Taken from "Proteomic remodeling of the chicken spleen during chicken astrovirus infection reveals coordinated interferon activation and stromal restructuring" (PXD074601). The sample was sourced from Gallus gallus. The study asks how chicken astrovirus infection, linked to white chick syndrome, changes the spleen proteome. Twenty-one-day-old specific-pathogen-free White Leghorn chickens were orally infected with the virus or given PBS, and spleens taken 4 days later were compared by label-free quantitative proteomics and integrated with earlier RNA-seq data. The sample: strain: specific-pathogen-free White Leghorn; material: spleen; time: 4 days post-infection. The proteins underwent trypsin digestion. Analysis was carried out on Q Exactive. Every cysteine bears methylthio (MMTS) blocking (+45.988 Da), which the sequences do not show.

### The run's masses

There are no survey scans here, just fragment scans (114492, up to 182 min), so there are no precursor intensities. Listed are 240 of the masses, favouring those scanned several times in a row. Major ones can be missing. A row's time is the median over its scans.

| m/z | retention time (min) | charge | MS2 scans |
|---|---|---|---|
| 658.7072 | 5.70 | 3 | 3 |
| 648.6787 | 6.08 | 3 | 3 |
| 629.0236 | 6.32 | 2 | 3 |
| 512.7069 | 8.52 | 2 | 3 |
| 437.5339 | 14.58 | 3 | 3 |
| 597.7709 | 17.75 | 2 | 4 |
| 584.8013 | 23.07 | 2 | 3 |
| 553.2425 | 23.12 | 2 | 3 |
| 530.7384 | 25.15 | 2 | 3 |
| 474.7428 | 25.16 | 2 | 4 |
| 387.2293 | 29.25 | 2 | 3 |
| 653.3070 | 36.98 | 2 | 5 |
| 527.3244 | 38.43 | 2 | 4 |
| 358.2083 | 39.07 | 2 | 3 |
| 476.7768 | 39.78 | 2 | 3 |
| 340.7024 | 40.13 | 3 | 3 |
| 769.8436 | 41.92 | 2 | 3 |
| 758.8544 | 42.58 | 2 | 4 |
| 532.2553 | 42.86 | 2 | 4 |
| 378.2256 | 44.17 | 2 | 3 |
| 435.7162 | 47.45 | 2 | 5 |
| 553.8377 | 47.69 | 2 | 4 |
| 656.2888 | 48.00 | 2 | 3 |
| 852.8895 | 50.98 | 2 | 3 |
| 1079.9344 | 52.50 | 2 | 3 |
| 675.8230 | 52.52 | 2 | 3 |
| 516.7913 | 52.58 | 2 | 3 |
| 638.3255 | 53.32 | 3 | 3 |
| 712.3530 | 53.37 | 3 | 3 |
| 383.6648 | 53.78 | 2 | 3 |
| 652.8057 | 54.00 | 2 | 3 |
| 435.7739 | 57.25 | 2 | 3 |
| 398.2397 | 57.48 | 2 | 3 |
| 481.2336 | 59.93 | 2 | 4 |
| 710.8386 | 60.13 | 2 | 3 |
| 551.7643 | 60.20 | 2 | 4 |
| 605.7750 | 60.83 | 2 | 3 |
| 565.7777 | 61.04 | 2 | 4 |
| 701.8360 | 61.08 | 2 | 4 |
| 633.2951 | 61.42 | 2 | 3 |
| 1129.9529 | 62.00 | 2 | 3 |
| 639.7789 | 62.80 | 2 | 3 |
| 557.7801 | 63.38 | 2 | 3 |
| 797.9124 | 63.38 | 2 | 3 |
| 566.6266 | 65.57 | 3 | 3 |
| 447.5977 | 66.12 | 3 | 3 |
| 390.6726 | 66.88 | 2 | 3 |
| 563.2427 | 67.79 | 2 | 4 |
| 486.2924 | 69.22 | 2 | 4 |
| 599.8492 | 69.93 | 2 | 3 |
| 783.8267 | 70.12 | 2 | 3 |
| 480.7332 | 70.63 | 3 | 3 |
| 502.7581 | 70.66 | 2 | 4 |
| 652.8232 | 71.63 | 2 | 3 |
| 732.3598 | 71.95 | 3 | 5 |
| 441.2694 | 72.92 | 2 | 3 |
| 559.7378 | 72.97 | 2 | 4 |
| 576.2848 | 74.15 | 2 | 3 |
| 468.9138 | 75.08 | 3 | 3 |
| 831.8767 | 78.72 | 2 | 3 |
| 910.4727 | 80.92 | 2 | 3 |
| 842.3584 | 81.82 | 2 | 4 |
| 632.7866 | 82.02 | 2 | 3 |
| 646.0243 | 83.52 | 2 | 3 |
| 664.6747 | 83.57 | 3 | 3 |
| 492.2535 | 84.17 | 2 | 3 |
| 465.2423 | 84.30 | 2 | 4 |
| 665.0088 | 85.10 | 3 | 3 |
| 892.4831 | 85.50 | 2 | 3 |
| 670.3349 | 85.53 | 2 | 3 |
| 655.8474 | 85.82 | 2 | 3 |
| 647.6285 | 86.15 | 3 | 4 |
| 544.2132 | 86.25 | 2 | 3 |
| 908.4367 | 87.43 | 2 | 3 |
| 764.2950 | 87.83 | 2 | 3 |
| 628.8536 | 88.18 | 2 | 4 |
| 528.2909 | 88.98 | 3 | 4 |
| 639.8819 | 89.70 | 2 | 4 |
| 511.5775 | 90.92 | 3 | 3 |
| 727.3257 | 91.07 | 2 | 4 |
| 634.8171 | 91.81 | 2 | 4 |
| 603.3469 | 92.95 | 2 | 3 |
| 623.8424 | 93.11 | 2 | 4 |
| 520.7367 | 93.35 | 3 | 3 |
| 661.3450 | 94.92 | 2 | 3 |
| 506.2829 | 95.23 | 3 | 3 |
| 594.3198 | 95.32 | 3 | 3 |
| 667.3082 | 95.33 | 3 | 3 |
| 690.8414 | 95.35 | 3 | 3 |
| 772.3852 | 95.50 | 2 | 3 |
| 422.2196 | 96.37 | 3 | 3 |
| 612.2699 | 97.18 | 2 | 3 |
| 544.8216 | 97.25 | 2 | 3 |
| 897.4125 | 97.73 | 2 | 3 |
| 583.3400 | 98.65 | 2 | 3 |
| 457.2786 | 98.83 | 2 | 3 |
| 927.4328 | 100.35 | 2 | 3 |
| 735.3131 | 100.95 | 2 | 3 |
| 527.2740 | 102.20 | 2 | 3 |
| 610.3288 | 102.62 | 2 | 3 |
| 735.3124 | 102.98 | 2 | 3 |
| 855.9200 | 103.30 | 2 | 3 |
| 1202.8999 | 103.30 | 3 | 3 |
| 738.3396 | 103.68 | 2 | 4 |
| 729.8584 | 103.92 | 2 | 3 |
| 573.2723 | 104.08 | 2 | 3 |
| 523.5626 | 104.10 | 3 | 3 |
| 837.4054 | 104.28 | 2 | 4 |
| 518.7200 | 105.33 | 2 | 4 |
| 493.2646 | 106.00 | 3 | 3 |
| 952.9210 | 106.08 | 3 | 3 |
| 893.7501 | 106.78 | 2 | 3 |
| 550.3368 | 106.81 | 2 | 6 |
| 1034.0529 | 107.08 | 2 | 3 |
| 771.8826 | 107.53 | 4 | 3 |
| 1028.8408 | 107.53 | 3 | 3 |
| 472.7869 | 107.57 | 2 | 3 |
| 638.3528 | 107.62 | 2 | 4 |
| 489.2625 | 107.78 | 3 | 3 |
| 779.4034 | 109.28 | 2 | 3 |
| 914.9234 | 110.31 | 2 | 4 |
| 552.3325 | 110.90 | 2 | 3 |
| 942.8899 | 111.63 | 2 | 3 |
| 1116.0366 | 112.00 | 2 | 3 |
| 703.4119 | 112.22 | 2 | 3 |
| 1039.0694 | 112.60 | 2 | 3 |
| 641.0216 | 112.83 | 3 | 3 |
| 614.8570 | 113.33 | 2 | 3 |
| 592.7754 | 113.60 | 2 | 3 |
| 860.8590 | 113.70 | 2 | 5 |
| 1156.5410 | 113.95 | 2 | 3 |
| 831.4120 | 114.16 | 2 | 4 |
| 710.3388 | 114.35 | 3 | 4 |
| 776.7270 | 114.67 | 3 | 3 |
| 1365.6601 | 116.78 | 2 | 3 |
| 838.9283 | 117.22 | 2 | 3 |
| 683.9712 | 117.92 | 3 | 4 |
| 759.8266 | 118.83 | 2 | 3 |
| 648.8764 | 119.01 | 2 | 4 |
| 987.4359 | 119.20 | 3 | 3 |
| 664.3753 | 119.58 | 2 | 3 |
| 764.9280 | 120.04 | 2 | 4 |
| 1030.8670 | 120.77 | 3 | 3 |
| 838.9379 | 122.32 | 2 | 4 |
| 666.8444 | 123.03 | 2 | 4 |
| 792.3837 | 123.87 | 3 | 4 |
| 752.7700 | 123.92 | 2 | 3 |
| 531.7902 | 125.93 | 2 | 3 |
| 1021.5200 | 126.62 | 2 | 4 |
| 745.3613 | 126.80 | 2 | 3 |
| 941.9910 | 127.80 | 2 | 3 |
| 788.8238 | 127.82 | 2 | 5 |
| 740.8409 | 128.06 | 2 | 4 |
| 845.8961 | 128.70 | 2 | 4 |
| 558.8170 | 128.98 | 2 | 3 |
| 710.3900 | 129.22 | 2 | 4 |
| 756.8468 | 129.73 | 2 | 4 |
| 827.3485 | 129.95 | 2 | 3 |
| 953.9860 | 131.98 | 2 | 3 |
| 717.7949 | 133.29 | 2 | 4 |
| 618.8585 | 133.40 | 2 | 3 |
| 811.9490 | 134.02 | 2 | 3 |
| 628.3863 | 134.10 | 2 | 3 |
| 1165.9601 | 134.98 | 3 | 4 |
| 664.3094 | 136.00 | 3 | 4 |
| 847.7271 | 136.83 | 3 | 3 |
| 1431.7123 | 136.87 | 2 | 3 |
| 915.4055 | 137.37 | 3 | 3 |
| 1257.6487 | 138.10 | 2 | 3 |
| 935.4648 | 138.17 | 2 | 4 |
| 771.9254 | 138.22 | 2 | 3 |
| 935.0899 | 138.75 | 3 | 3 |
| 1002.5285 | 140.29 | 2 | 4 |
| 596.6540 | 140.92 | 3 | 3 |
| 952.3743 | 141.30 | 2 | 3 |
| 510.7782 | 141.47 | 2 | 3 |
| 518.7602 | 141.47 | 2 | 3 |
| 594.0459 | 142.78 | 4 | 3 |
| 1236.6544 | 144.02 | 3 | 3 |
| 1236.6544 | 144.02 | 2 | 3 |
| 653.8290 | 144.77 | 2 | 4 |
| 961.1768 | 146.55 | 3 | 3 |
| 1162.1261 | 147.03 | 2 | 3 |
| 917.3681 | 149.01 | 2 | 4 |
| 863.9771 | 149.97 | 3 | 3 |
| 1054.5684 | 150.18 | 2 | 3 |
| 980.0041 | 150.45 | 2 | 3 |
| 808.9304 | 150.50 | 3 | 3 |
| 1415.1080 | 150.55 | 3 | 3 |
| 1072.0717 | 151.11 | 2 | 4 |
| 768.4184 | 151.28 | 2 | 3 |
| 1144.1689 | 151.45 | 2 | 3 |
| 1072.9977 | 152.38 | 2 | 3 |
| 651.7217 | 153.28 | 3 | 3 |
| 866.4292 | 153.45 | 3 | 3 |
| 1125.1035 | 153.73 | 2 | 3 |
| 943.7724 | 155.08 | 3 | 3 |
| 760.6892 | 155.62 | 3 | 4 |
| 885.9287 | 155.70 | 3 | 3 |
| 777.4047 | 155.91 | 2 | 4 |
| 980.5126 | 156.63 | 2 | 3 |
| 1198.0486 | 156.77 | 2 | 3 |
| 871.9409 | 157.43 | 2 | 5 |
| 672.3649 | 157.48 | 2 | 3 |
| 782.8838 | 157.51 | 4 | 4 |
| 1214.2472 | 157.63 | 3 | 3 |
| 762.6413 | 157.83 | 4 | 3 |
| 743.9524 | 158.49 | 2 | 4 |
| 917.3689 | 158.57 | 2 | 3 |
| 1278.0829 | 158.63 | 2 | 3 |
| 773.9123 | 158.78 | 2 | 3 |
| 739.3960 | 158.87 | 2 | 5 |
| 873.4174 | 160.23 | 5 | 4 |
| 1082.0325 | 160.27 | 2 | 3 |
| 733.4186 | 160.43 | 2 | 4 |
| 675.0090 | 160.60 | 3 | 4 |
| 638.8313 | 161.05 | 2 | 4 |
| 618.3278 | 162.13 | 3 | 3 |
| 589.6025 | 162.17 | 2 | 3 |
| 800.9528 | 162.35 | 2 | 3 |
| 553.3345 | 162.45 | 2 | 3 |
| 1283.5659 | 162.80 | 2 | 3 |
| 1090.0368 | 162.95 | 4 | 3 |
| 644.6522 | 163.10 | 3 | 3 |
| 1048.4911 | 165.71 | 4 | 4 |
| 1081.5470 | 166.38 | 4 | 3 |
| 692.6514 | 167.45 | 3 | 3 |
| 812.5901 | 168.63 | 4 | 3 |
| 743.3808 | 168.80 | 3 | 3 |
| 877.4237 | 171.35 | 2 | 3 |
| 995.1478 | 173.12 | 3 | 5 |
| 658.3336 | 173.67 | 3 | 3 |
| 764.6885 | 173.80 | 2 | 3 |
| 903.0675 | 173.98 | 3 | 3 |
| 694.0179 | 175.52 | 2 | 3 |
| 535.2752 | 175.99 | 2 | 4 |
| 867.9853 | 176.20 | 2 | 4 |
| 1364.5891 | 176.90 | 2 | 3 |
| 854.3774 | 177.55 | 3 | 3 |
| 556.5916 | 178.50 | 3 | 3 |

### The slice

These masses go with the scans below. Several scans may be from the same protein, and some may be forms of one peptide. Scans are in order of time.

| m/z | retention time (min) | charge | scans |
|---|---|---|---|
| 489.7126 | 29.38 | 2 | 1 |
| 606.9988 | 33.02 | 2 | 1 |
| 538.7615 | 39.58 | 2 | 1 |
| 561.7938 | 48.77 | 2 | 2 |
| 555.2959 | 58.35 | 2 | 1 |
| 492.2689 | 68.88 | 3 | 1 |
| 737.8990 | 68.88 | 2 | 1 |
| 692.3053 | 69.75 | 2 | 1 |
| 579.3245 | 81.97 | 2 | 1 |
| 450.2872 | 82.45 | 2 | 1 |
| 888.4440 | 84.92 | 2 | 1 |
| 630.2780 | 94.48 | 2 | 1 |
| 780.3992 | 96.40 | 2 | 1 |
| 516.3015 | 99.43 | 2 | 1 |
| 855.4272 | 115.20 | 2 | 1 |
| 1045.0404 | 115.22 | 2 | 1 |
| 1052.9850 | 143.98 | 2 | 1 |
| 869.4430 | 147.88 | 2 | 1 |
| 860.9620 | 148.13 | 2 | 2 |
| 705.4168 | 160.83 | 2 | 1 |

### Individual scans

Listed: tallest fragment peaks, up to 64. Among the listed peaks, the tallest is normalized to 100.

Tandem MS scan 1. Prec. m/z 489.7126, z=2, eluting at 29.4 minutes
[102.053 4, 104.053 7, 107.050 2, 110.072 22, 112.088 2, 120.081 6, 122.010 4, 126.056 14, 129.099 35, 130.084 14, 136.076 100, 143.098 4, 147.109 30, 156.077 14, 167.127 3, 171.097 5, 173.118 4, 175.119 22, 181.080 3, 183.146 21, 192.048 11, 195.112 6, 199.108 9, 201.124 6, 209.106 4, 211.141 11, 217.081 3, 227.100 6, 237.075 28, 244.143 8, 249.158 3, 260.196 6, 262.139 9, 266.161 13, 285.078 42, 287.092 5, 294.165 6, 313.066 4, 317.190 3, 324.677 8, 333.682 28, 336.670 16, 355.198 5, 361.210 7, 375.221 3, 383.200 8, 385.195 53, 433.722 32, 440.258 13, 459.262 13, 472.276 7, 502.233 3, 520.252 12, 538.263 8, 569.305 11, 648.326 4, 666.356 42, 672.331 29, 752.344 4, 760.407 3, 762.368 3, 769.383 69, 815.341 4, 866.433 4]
Proposed sequence: YCPEGVHK
How sure: 95%
Peak labels: 136.076 imm. Y, 666.356 y6, 333.682 y6++, 110.072 imm. H, 130.084 y1-NH3, 266.161 y2-H2O, 440.258 y4, 520.252 PEGVH internal, 569.305 y5, 324.677 y6-H2O++, 815.341 y7, 313.066 b2

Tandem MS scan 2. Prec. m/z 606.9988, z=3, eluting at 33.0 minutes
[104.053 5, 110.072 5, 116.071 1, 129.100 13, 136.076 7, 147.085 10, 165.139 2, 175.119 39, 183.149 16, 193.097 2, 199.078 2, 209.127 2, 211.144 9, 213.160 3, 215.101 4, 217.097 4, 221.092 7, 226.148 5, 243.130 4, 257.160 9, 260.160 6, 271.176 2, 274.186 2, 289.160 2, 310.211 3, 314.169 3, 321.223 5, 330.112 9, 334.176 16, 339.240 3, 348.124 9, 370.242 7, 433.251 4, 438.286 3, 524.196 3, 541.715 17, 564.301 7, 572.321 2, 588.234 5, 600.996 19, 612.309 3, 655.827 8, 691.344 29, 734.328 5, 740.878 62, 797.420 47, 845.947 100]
Proposed sequence: KPIVATQERPSPPQDR
How sure: 90%
Peak labels: 845.947 y15++, 740.878 y13++, 797.420 y14++, 175.119 y1, 691.344 y12++, 600.996 parent-H2O+++, 211.144 b4-NH3++, 655.827 y11++, 564.301 y15+++, 612.309 y5, 213.160 IV internal, 339.240 b3, 310.211 PIV internal, 209.127 b2-NH3

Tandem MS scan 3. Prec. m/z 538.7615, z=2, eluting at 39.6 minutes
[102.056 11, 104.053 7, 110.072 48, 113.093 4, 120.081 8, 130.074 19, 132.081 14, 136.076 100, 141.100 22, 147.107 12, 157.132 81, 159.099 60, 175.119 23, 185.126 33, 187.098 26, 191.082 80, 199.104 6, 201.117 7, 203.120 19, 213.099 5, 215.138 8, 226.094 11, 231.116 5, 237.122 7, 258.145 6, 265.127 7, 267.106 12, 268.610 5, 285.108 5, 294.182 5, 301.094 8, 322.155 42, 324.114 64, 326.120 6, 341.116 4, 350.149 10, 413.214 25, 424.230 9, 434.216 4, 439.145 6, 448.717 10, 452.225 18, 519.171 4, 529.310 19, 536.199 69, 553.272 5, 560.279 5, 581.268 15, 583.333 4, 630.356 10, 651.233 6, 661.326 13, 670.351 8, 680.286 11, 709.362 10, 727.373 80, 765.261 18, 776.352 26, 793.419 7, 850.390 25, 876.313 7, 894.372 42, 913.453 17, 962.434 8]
Proposed sequence: YWGSGLHEK
How sure: 95%
Peak labels: 136.076 imm. Y, 727.373 y7, 110.072 imm. H, 322.155 a2, 413.214 y3, 913.453 y8, 102.056 imm. E, 709.362 y7-H2O, 350.149 b2, 448.717 y8-NH3++, 670.351 y6, 258.145 y2-H2O

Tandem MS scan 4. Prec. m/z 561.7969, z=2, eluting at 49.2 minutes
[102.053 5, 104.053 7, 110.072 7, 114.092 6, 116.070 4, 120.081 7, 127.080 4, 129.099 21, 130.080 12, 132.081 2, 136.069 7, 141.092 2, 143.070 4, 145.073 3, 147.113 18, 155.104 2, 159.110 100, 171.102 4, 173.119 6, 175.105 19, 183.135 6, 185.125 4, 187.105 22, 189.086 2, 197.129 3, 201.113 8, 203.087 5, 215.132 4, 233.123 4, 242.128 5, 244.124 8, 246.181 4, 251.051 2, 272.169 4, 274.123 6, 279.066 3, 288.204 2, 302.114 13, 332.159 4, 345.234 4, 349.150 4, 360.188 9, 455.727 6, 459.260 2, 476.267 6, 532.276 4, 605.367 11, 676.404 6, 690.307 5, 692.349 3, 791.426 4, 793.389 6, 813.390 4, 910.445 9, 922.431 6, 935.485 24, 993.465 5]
Proposed sequence: SVGSDAPYVVK at M+1
How sure: 99%
Peak labels: 159.110 a2, 935.485 y9, 187.105 b2, 147.113 y1, 605.367 y5, 676.404 y6, 791.426 y7, 332.159 APY internal, 246.181 y2, 459.260 PYVV internal

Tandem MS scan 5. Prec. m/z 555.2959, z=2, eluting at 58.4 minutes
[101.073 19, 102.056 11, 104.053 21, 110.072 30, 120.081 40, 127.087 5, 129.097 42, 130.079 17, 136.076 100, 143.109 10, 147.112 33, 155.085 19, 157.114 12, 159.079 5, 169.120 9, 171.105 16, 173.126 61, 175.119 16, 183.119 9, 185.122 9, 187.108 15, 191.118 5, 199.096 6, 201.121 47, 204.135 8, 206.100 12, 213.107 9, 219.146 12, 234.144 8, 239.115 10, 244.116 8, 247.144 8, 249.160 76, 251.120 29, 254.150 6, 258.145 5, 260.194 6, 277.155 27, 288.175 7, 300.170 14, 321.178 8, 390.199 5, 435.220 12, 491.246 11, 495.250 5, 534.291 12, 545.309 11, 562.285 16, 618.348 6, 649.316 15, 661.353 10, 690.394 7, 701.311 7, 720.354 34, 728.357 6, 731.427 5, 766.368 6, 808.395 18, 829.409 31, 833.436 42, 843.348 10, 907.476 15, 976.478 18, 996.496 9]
Proposed sequence: LYLADVNSSK
How sure: 99%
Peak labels: 136.076 imm. Y, 249.160 a2, 833.436 y8, 720.354 y7, 147.112 y1, 277.155 b2, 649.316 y6, 435.220 y4, 534.291 y5, 996.496 y9, 321.178 y3, 234.144 y2

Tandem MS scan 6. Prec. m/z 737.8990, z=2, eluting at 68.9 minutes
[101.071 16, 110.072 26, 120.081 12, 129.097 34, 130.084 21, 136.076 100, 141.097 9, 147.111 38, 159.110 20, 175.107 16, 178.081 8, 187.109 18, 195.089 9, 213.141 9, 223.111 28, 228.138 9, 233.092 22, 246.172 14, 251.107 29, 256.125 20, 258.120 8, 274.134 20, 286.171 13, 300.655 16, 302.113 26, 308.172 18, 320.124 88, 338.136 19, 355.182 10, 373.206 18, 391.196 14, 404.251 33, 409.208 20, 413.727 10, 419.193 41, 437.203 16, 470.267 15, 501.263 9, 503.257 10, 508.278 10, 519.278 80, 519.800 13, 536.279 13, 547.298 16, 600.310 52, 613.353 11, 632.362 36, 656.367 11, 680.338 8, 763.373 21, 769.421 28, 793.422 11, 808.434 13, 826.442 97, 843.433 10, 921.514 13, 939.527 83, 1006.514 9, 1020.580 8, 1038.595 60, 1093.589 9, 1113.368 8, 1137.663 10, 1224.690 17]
Proposed sequence: YSSVVLGHIN(+0.98)GTVK
How sure: 99%
Peak labels: 136.076 imm. Y, 826.442 y8, 320.124 b3-H2O, 939.527 y9, 519.278 y5, 1038.595 y10, 419.193 b4-H2O, 147.111 y1, 632.362 y6, 404.251 y4, 769.421 y7, 110.072 imm. H, 233.092 b2-H2O, 130.084 y1-NH3, 409.208 a4, 338.136 b3, 187.109 SV internal, 373.206 SSVV internal, 308.172 LGH internal, 1224.690 y12, 437.203 b4, 470.267 y9++, 519.800 y10++, 808.434 y8-H2O, 921.514 y9-H2O, 656.367 y13++, 1137.663 y11, 843.433 b8, 413.727 y8++, 195.089 GH internal, 501.263 y5-H2O, 1020.580 y10-H2O

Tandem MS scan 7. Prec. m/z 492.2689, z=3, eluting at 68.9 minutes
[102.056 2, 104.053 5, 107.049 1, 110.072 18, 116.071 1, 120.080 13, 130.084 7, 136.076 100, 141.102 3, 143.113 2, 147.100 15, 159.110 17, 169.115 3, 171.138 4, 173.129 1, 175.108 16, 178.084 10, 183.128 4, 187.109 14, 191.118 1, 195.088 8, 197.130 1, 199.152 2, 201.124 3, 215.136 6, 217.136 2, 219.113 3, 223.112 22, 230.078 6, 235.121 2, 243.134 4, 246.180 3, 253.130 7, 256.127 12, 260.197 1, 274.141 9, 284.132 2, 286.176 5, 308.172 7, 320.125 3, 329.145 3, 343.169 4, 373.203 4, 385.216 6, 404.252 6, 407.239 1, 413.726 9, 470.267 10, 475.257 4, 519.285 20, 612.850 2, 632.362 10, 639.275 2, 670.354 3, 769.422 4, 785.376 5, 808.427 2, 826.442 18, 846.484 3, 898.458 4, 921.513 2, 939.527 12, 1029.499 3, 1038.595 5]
The same neutral mass as scan 6, in a different charge state and at about the same time. The peaks in common include scan 6's y4, y6, y7, y8, y8++, y9, y9++ and y10.
Proposed sequence: YSSVVLGHIN(+0.98)GTVK
How sure: 99%
Peak labels: 136.076 imm. Y, 826.442 y8, 110.072 imm. H, 187.109 SV internal, 256.127 SSV-H2O internal, 939.527 y9, 632.362 y6, 470.267 y9++, 274.141 SSV internal, 413.726 y8++, 195.088 GH internal, 308.172 y6-NH3++, 404.252 y4, 385.216 y7++, 286.176 SVV internal, 1038.595 y10, 769.422 y7, 320.125 b3-H2O, 246.180 y2, 201.124 TV internal, 612.850 y12++, 921.513 y9-H2O, 808.427 y8-H2O, 407.239 VLGH internal, 173.129 TV-CO internal

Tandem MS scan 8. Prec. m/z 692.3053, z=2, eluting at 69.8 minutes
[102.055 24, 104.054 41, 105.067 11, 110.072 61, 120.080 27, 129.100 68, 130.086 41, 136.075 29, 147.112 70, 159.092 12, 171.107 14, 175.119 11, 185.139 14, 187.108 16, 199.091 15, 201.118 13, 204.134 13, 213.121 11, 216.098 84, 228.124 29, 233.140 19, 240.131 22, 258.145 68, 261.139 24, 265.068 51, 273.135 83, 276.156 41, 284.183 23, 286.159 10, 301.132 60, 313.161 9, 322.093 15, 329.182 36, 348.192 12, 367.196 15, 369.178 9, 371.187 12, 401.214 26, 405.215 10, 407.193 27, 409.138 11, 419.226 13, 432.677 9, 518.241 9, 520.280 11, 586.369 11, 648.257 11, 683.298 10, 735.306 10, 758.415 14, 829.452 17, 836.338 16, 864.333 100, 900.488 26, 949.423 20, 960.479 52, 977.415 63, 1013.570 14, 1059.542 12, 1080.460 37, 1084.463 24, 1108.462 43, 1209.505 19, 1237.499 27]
Proposed sequence: CRDNISELMEK
How sure: 99%
Peak labels: 864.333 b7, 147.112 y1, 258.145 y2-H2O, 977.415 b8, 1108.462 b9, 104.054 imm. M, 276.156 y2, 130.086 y1-NH3, 1080.460 a9, 407.193 y3, 1237.499 b10, 102.055 imm. E, 949.423 a8, 1209.505 a10, 836.338 a7, 520.280 y4, 648.257 b5, 683.298 parent-H2O++, 432.677 b7++

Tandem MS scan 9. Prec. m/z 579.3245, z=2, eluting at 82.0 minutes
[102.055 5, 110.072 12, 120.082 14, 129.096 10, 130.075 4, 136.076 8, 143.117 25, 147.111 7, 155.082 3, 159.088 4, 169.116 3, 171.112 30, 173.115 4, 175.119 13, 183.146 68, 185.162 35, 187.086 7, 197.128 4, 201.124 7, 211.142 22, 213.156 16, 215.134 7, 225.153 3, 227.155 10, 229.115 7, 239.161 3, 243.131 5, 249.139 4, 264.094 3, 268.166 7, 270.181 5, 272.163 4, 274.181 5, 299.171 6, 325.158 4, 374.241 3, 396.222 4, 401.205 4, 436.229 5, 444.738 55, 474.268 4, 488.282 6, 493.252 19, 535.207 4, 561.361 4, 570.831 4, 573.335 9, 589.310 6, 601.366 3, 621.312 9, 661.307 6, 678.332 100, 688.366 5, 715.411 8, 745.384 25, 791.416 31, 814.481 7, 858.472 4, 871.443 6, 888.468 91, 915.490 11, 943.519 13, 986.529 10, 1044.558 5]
Proposed sequence: LGVPIGQGGFGR
How sure: 99%
Peak labels: 678.332 y7, 888.468 y9, 444.738 y9++, 791.416 y8, 171.112 b2, 143.117 a2, 211.142 PI internal, 493.252 y5, 120.082 imm. F, 175.119 y1, 621.312 y6, 268.166 PIG internal, 871.443 y9-NH3, 299.171 IGQ internal, 661.307 y7-NH3, 436.229 y4, 270.181 b3, 1044.558 y11, 396.222 PIGQ internal, 197.128 VP internal
Further peaks fit a co-eluting peptide: LVEVNLNNIK [z=2] - 374.241 y3, 488.282 y4, 601.366 y5, 715.411 y6, 814.481 y7, 943.519 y8

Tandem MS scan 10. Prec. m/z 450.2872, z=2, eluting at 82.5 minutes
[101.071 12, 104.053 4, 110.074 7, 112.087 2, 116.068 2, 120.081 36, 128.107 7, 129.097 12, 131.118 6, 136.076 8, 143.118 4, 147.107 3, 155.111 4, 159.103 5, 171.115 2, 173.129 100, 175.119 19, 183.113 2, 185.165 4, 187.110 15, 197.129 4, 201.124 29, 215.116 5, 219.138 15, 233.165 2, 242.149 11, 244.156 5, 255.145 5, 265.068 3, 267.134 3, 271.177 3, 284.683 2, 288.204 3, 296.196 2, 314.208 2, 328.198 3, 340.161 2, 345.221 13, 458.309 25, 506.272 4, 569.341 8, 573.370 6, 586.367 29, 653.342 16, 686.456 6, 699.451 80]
Proposed sequence: TVLQLGLR
How sure: 99%
Peak labels: 173.129 a2, 699.451 y6, 586.367 y5, 201.124 b2, 458.309 y4, 175.119 y1, 345.221 y3, 101.071 imm. Q, 242.149 LQ internal, 569.341 y5-NH3, 328.198 y3-NH3, 271.177 y2-NH3, 288.204 y2, 314.208 b3, 183.113 b2-H2O, 112.087 imm. R-NH3, 296.196 b3-H2O

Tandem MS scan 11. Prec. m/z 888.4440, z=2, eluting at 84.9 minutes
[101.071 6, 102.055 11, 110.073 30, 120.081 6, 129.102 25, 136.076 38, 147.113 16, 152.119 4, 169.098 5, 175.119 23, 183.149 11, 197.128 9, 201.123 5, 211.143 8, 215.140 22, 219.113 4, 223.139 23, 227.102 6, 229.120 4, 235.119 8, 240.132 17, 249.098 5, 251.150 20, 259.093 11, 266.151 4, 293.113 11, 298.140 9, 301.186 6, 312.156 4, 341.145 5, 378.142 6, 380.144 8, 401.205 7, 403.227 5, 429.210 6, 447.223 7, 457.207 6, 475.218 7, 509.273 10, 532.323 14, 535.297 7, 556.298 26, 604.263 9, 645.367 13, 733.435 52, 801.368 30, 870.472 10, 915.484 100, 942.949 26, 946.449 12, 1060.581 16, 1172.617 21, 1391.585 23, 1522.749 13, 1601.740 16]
Proposed sequence: (-17.03)-QLSYEEKPVYPHFR
How sure: 90%
Peak labels: 915.484 y7, 136.076 imm. Y, 110.073 imm. H, 556.298 y4, 175.119 y1, 1172.617 y9, 1601.740 b13, 102.055 imm. E, 197.128 a2, 604.263 b5, 380.144 SYE internal, 447.223 a4, 475.218 b4, 457.207 b4-H2O, 101.071 imm. Q, 120.081 imm. F, 312.156 b3

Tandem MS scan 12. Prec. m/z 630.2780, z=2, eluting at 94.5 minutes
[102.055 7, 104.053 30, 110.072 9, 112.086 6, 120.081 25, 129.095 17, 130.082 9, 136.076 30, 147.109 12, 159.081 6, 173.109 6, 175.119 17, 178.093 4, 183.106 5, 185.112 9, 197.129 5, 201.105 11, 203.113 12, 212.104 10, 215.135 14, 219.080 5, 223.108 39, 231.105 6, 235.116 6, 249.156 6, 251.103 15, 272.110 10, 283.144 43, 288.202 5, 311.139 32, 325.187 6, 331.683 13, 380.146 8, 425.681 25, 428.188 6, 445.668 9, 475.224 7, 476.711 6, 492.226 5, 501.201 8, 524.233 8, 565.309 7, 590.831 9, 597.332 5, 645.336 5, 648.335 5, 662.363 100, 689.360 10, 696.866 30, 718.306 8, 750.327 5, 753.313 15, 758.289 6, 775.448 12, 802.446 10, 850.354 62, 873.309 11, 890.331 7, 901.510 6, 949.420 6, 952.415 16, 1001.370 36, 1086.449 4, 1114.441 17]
Proposed sequence: FYVPGGDVTCR
How sure: 98%
Peak labels: 850.354 y8, 283.144 a2, 311.139 b2, 136.076 imm. Y, 425.681 y8++, 120.081 imm. F, 175.119 y1, 212.104 PGG internal, 524.233 y4, 949.420 y9, 112.086 imm. R-NH3

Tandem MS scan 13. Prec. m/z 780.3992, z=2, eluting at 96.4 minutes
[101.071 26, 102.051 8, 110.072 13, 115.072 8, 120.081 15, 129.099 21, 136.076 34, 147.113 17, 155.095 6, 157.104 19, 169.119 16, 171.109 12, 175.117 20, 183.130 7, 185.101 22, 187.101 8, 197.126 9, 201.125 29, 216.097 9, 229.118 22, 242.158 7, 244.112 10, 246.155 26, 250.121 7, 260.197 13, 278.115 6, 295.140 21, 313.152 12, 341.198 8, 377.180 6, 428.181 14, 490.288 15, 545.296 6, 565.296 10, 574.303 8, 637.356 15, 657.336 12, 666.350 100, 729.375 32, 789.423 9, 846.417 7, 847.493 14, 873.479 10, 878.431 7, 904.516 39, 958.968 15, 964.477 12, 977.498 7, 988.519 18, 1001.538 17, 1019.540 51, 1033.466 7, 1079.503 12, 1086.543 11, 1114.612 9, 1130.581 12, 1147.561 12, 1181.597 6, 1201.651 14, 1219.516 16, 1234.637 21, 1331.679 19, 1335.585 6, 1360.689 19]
Proposed sequence: VEPSQN(+0.98)GPLFTELK
How sure: 99%
Peak labels: 666.350 y12++, 1019.540 y9, 904.516 y8, 201.125 a2, 101.071 imm. Q, 229.118 b2, 295.140 PSQ-H2O internal, 1234.637 y11, 1331.679 y12, 1001.538 y9-H2O, 147.113 y1, 120.081 imm. F, 490.288 y4, 637.356 y5, 847.493 y7, 428.181 PSQN(+0.98) internal, 260.197 y2, 313.152 PSQ internal, 657.336 y12-H2O++, 1130.581 y10-NH3, 565.296 y10-H2O++, 216.097 SQ internal, 574.303 y10++

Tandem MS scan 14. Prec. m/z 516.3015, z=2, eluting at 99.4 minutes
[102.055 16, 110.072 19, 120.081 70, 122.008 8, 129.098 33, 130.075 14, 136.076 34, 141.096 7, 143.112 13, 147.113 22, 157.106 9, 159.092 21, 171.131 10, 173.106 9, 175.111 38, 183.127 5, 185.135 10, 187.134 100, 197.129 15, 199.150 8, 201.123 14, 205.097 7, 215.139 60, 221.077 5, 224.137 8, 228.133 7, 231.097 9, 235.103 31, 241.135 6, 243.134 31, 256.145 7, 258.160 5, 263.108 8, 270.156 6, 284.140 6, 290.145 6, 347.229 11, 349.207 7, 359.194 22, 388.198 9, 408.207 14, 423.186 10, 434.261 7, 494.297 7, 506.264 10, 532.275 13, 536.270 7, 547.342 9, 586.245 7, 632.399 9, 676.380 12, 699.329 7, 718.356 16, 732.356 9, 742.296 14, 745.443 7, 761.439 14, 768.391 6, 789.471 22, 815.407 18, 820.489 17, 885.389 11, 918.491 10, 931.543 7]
Proposed sequence: LELELSSLK
How sure: 99%
Peak labels: 215.139 a2, 243.134 b2, 147.113 y1, 789.471 y7, 102.055 imm. E, 676.380 y6, 347.229 y3, 547.342 y5, 434.261 y4

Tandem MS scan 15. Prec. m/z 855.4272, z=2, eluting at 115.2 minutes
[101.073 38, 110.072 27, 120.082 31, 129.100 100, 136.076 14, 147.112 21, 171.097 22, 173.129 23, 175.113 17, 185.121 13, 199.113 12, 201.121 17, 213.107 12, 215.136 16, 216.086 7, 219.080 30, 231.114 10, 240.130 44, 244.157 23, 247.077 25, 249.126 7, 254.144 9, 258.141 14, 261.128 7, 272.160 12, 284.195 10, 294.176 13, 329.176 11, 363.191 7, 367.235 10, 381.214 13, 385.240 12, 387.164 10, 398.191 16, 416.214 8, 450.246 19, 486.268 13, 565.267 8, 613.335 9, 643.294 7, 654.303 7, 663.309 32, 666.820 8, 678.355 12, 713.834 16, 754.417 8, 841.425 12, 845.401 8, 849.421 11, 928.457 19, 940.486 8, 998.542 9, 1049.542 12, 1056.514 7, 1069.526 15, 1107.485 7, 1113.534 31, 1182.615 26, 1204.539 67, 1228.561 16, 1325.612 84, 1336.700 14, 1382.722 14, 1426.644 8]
Proposed sequence: LGITPDGQSYLDQFR
How sure: 99%
Peak labels: 1325.612 y11, 663.309 y11++, 120.082 imm. F, 1113.534 y9, 450.246 y3, 928.457 y7, 713.834 y12++, 1228.561 y10, 136.076 imm. Y, 272.160 GIT internal, 841.425 y6, 385.240 b4, 678.355 y5, 367.235 b4-H2O, 284.195 b3, 565.267 y4, 1426.644 y12, 654.303 y11-H2O++, 1056.514 y8

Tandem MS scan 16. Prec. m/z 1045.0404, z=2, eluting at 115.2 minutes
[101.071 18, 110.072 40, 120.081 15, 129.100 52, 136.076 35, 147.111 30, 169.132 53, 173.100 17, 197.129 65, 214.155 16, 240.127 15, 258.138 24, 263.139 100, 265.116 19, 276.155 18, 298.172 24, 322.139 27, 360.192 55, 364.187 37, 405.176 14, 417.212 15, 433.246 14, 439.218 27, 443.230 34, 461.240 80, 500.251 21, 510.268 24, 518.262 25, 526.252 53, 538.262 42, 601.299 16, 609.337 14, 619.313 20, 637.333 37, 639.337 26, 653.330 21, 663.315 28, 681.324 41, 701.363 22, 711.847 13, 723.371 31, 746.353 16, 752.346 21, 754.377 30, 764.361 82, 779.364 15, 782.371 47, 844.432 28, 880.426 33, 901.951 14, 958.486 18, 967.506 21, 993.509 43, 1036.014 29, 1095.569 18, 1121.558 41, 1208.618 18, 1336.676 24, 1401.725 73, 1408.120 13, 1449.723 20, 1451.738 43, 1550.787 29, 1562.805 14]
Proposed sequence: TALDHVDQLQSQLLSYEK at M+1
How sure: 99%
Peak labels: 526.252 y4, 1451.738 y12, 993.509 b9, 538.262 b5, 1121.558 b10, 110.072 imm. H, 364.187 LSY internal, 637.333 b6, 136.076 imm. Y, 880.426 b8, 147.111 y1, 1036.014 parent-NH3++, 1550.787 y13, 844.432 y14++, 439.218 y3, 639.337 y5, 510.268 a5, 967.506 y8, 752.346 b7, 1449.723 b13, 619.313 b6-H2O, 958.486 y16++, 276.155 y2, 101.071 imm. Q, 1095.569 y9, 609.337 a6, 1562.805 b14, 901.951 y15++

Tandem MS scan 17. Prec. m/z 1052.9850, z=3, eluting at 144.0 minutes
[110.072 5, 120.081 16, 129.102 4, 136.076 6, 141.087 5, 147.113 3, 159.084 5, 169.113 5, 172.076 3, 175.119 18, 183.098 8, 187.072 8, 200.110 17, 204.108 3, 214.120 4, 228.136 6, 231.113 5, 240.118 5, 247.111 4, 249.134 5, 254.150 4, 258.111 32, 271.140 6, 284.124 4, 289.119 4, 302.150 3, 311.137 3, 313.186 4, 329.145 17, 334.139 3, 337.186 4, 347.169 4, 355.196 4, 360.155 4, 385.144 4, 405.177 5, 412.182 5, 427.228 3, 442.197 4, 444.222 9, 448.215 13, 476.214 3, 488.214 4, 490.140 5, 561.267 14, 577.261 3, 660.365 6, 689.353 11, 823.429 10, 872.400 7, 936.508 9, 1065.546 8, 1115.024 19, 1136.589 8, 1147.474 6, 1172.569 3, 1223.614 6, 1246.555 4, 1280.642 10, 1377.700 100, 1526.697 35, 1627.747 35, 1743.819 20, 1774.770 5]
Proposed sequence: none found

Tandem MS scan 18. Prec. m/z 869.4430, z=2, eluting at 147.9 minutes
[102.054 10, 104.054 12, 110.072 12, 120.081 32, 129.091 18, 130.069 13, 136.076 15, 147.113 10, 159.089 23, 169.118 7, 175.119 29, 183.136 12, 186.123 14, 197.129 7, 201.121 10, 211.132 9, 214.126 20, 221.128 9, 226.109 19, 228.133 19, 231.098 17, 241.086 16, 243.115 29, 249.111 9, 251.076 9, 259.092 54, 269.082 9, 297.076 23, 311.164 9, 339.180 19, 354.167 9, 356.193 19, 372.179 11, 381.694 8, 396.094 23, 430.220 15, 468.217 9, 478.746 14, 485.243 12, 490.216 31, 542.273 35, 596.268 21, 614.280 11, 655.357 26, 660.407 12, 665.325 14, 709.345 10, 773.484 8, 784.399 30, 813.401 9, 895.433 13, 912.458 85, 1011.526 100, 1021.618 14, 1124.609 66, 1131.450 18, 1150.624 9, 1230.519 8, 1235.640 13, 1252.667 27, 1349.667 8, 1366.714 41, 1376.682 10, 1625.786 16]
Proposed sequence: EEINQLVQELGFYR
How sure: 99%
Peak labels: 1011.526 y8, 912.458 y7, 1124.609 y9, 259.092 b2, 1366.714 y11, 542.273 y4, 120.081 imm. F, 784.399 y6, 175.119 y1, 1252.667 y10, 655.357 y5, 596.268 b5-H2O, 356.193 INQ internal, 228.133 IN internal, 231.098 a2, 136.076 imm. Y, 895.433 y7-NH3, 614.280 b5, 372.179 b3, 102.054 a1, 709.345 b6-H2O, 354.167 b3-H2O

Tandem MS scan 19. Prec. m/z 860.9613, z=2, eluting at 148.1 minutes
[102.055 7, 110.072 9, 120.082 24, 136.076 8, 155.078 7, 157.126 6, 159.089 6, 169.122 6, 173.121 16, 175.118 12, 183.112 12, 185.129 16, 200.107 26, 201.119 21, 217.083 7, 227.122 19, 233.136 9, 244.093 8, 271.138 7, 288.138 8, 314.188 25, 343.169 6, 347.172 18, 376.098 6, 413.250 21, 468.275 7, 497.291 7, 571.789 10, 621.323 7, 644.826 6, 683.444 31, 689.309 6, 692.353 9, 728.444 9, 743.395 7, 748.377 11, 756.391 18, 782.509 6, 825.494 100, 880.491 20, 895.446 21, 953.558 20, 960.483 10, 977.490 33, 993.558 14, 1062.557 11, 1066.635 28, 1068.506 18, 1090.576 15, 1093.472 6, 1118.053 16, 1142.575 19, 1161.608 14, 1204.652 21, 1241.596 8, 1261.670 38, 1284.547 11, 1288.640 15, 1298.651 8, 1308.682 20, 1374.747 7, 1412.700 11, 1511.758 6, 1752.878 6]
Proposed sequence: LAEVFALGEVLTDTSR
How sure: 90%
Peak labels: 977.490 y9, 120.082 imm. F, 1308.682 y12, 185.129 b2, 1090.576 y10, 1161.608 y11, 175.118 y1, 692.353 y6, 102.055 imm. E
Further peaks fit a co-eluting peptide: AQFIGPLVFGGMNLTR [z=2] - 347.172 b3, 748.377 y7, 895.446 y8, 1204.652 y11, 1261.670 y12, 1374.747 y13

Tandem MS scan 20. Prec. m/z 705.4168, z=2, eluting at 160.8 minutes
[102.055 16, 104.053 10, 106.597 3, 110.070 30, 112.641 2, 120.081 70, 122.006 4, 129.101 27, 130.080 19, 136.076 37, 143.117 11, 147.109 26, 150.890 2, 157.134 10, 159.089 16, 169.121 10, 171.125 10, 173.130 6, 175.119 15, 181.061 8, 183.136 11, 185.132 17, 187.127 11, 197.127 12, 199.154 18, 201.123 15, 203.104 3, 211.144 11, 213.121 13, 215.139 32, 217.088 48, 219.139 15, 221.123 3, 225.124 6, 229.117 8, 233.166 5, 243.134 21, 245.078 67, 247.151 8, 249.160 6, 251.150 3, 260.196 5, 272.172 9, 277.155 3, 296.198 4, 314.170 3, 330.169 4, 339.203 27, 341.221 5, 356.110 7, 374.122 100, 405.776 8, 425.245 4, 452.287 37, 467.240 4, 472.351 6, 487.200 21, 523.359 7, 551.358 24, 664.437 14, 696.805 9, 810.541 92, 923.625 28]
Proposed sequence: DEELLPLQLVLK
How sure: 99%
Peak labels: 374.122 b3, 810.541 y7, 245.078 b2, 452.287 LPLQ internal, 923.625 y8, 129.101 y1-H2O, 339.203 PLQ internal, 551.358 PLQLV internal, 487.200 b4, 102.055 imm. E, 664.437 PLQLVL internal, 405.776 y7++, 356.110 b3-H2O, 472.351 y4, 260.196 y2, 341.221 QLV internal

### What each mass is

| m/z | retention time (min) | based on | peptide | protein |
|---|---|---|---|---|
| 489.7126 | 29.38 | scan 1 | YCPEGVHK | VRK1 |
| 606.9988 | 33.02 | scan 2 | KPIVATQERPSPPQDR | RTN4 |
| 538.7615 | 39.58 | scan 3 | YWGSGLHEK | VRK1 |
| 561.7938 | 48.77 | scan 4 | SVGSDAPYVVK at M+1 | VRK1 |
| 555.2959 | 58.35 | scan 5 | LYLADVNSSK | VRK1 |
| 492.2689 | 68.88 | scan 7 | YSSVVLGHIN(+0.98)GTVK | RTN4 |
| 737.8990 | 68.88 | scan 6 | YSSVVLGHIN(+0.98)GTVK | RTN4 |
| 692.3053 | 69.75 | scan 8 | CRDNISELMEK | VRK1 |
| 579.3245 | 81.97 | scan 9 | LGVPIGQGGFGR | VRK1 |
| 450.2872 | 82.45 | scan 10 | TVLQLGLR | VRK1 |
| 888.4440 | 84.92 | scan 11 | (-17.03)-QLSYEEKPVYPHFR | VRK1 |
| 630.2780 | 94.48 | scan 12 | FYVPGGDVTCR | CALCOCO2 |
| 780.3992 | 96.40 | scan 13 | VEPSQN(+0.98)GPLFTELK | VRK1 |
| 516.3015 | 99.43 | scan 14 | LELELSSLK | CALCOCO2 |
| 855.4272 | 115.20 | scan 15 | LGITPDGQSYLDQFR | WASHC4 |
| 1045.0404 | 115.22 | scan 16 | TALDHVDQLQSQLLSYEK at M+1 | CALCOCO2 |
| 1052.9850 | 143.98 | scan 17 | unlabelled | - |
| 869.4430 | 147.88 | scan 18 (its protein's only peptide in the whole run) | EEINQLVQELGFYR | SELENOM (rests on one peptide) |
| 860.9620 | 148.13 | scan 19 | LAEVFALGEVLTDTSR | VRK1 |
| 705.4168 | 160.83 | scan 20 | DEELLPLQLVLK | WASHC4 |

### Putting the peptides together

- Scans 1, 3, 4, 5, 8, 9, 10, 11, 13 and 19: 10 peptides of Serine/threonine-protein kinase VRK1 (VRK1, A0A8V0YTL9). These scans cover residues 56-71, 76-122, 150-158, 190-197, 241-248, 315-325 and 345-358 of its 570 residues.
- Scans 2, 6 and 7: 2 peptides of Reticulon (RTN4, A0A8V0Z4A4). These scans cover residues 58-73 and 1058-1071 of its 1159 residues.
- Scans 12, 14 and 16: 3 peptides of Calcium-binding and coiled-coil domain-containing protein 2 (CALCOCO2, A0A8V1A0N6). These scans cover residues 31-41, 197-205 and 245-262 of its 470 residues.
- Scans 15 and 20: 2 peptides of WASH complex subunit 4 (WASHC4, A0A8V0YBS7). These scans cover residues 574-585 and 899-913 of its 1173 residues.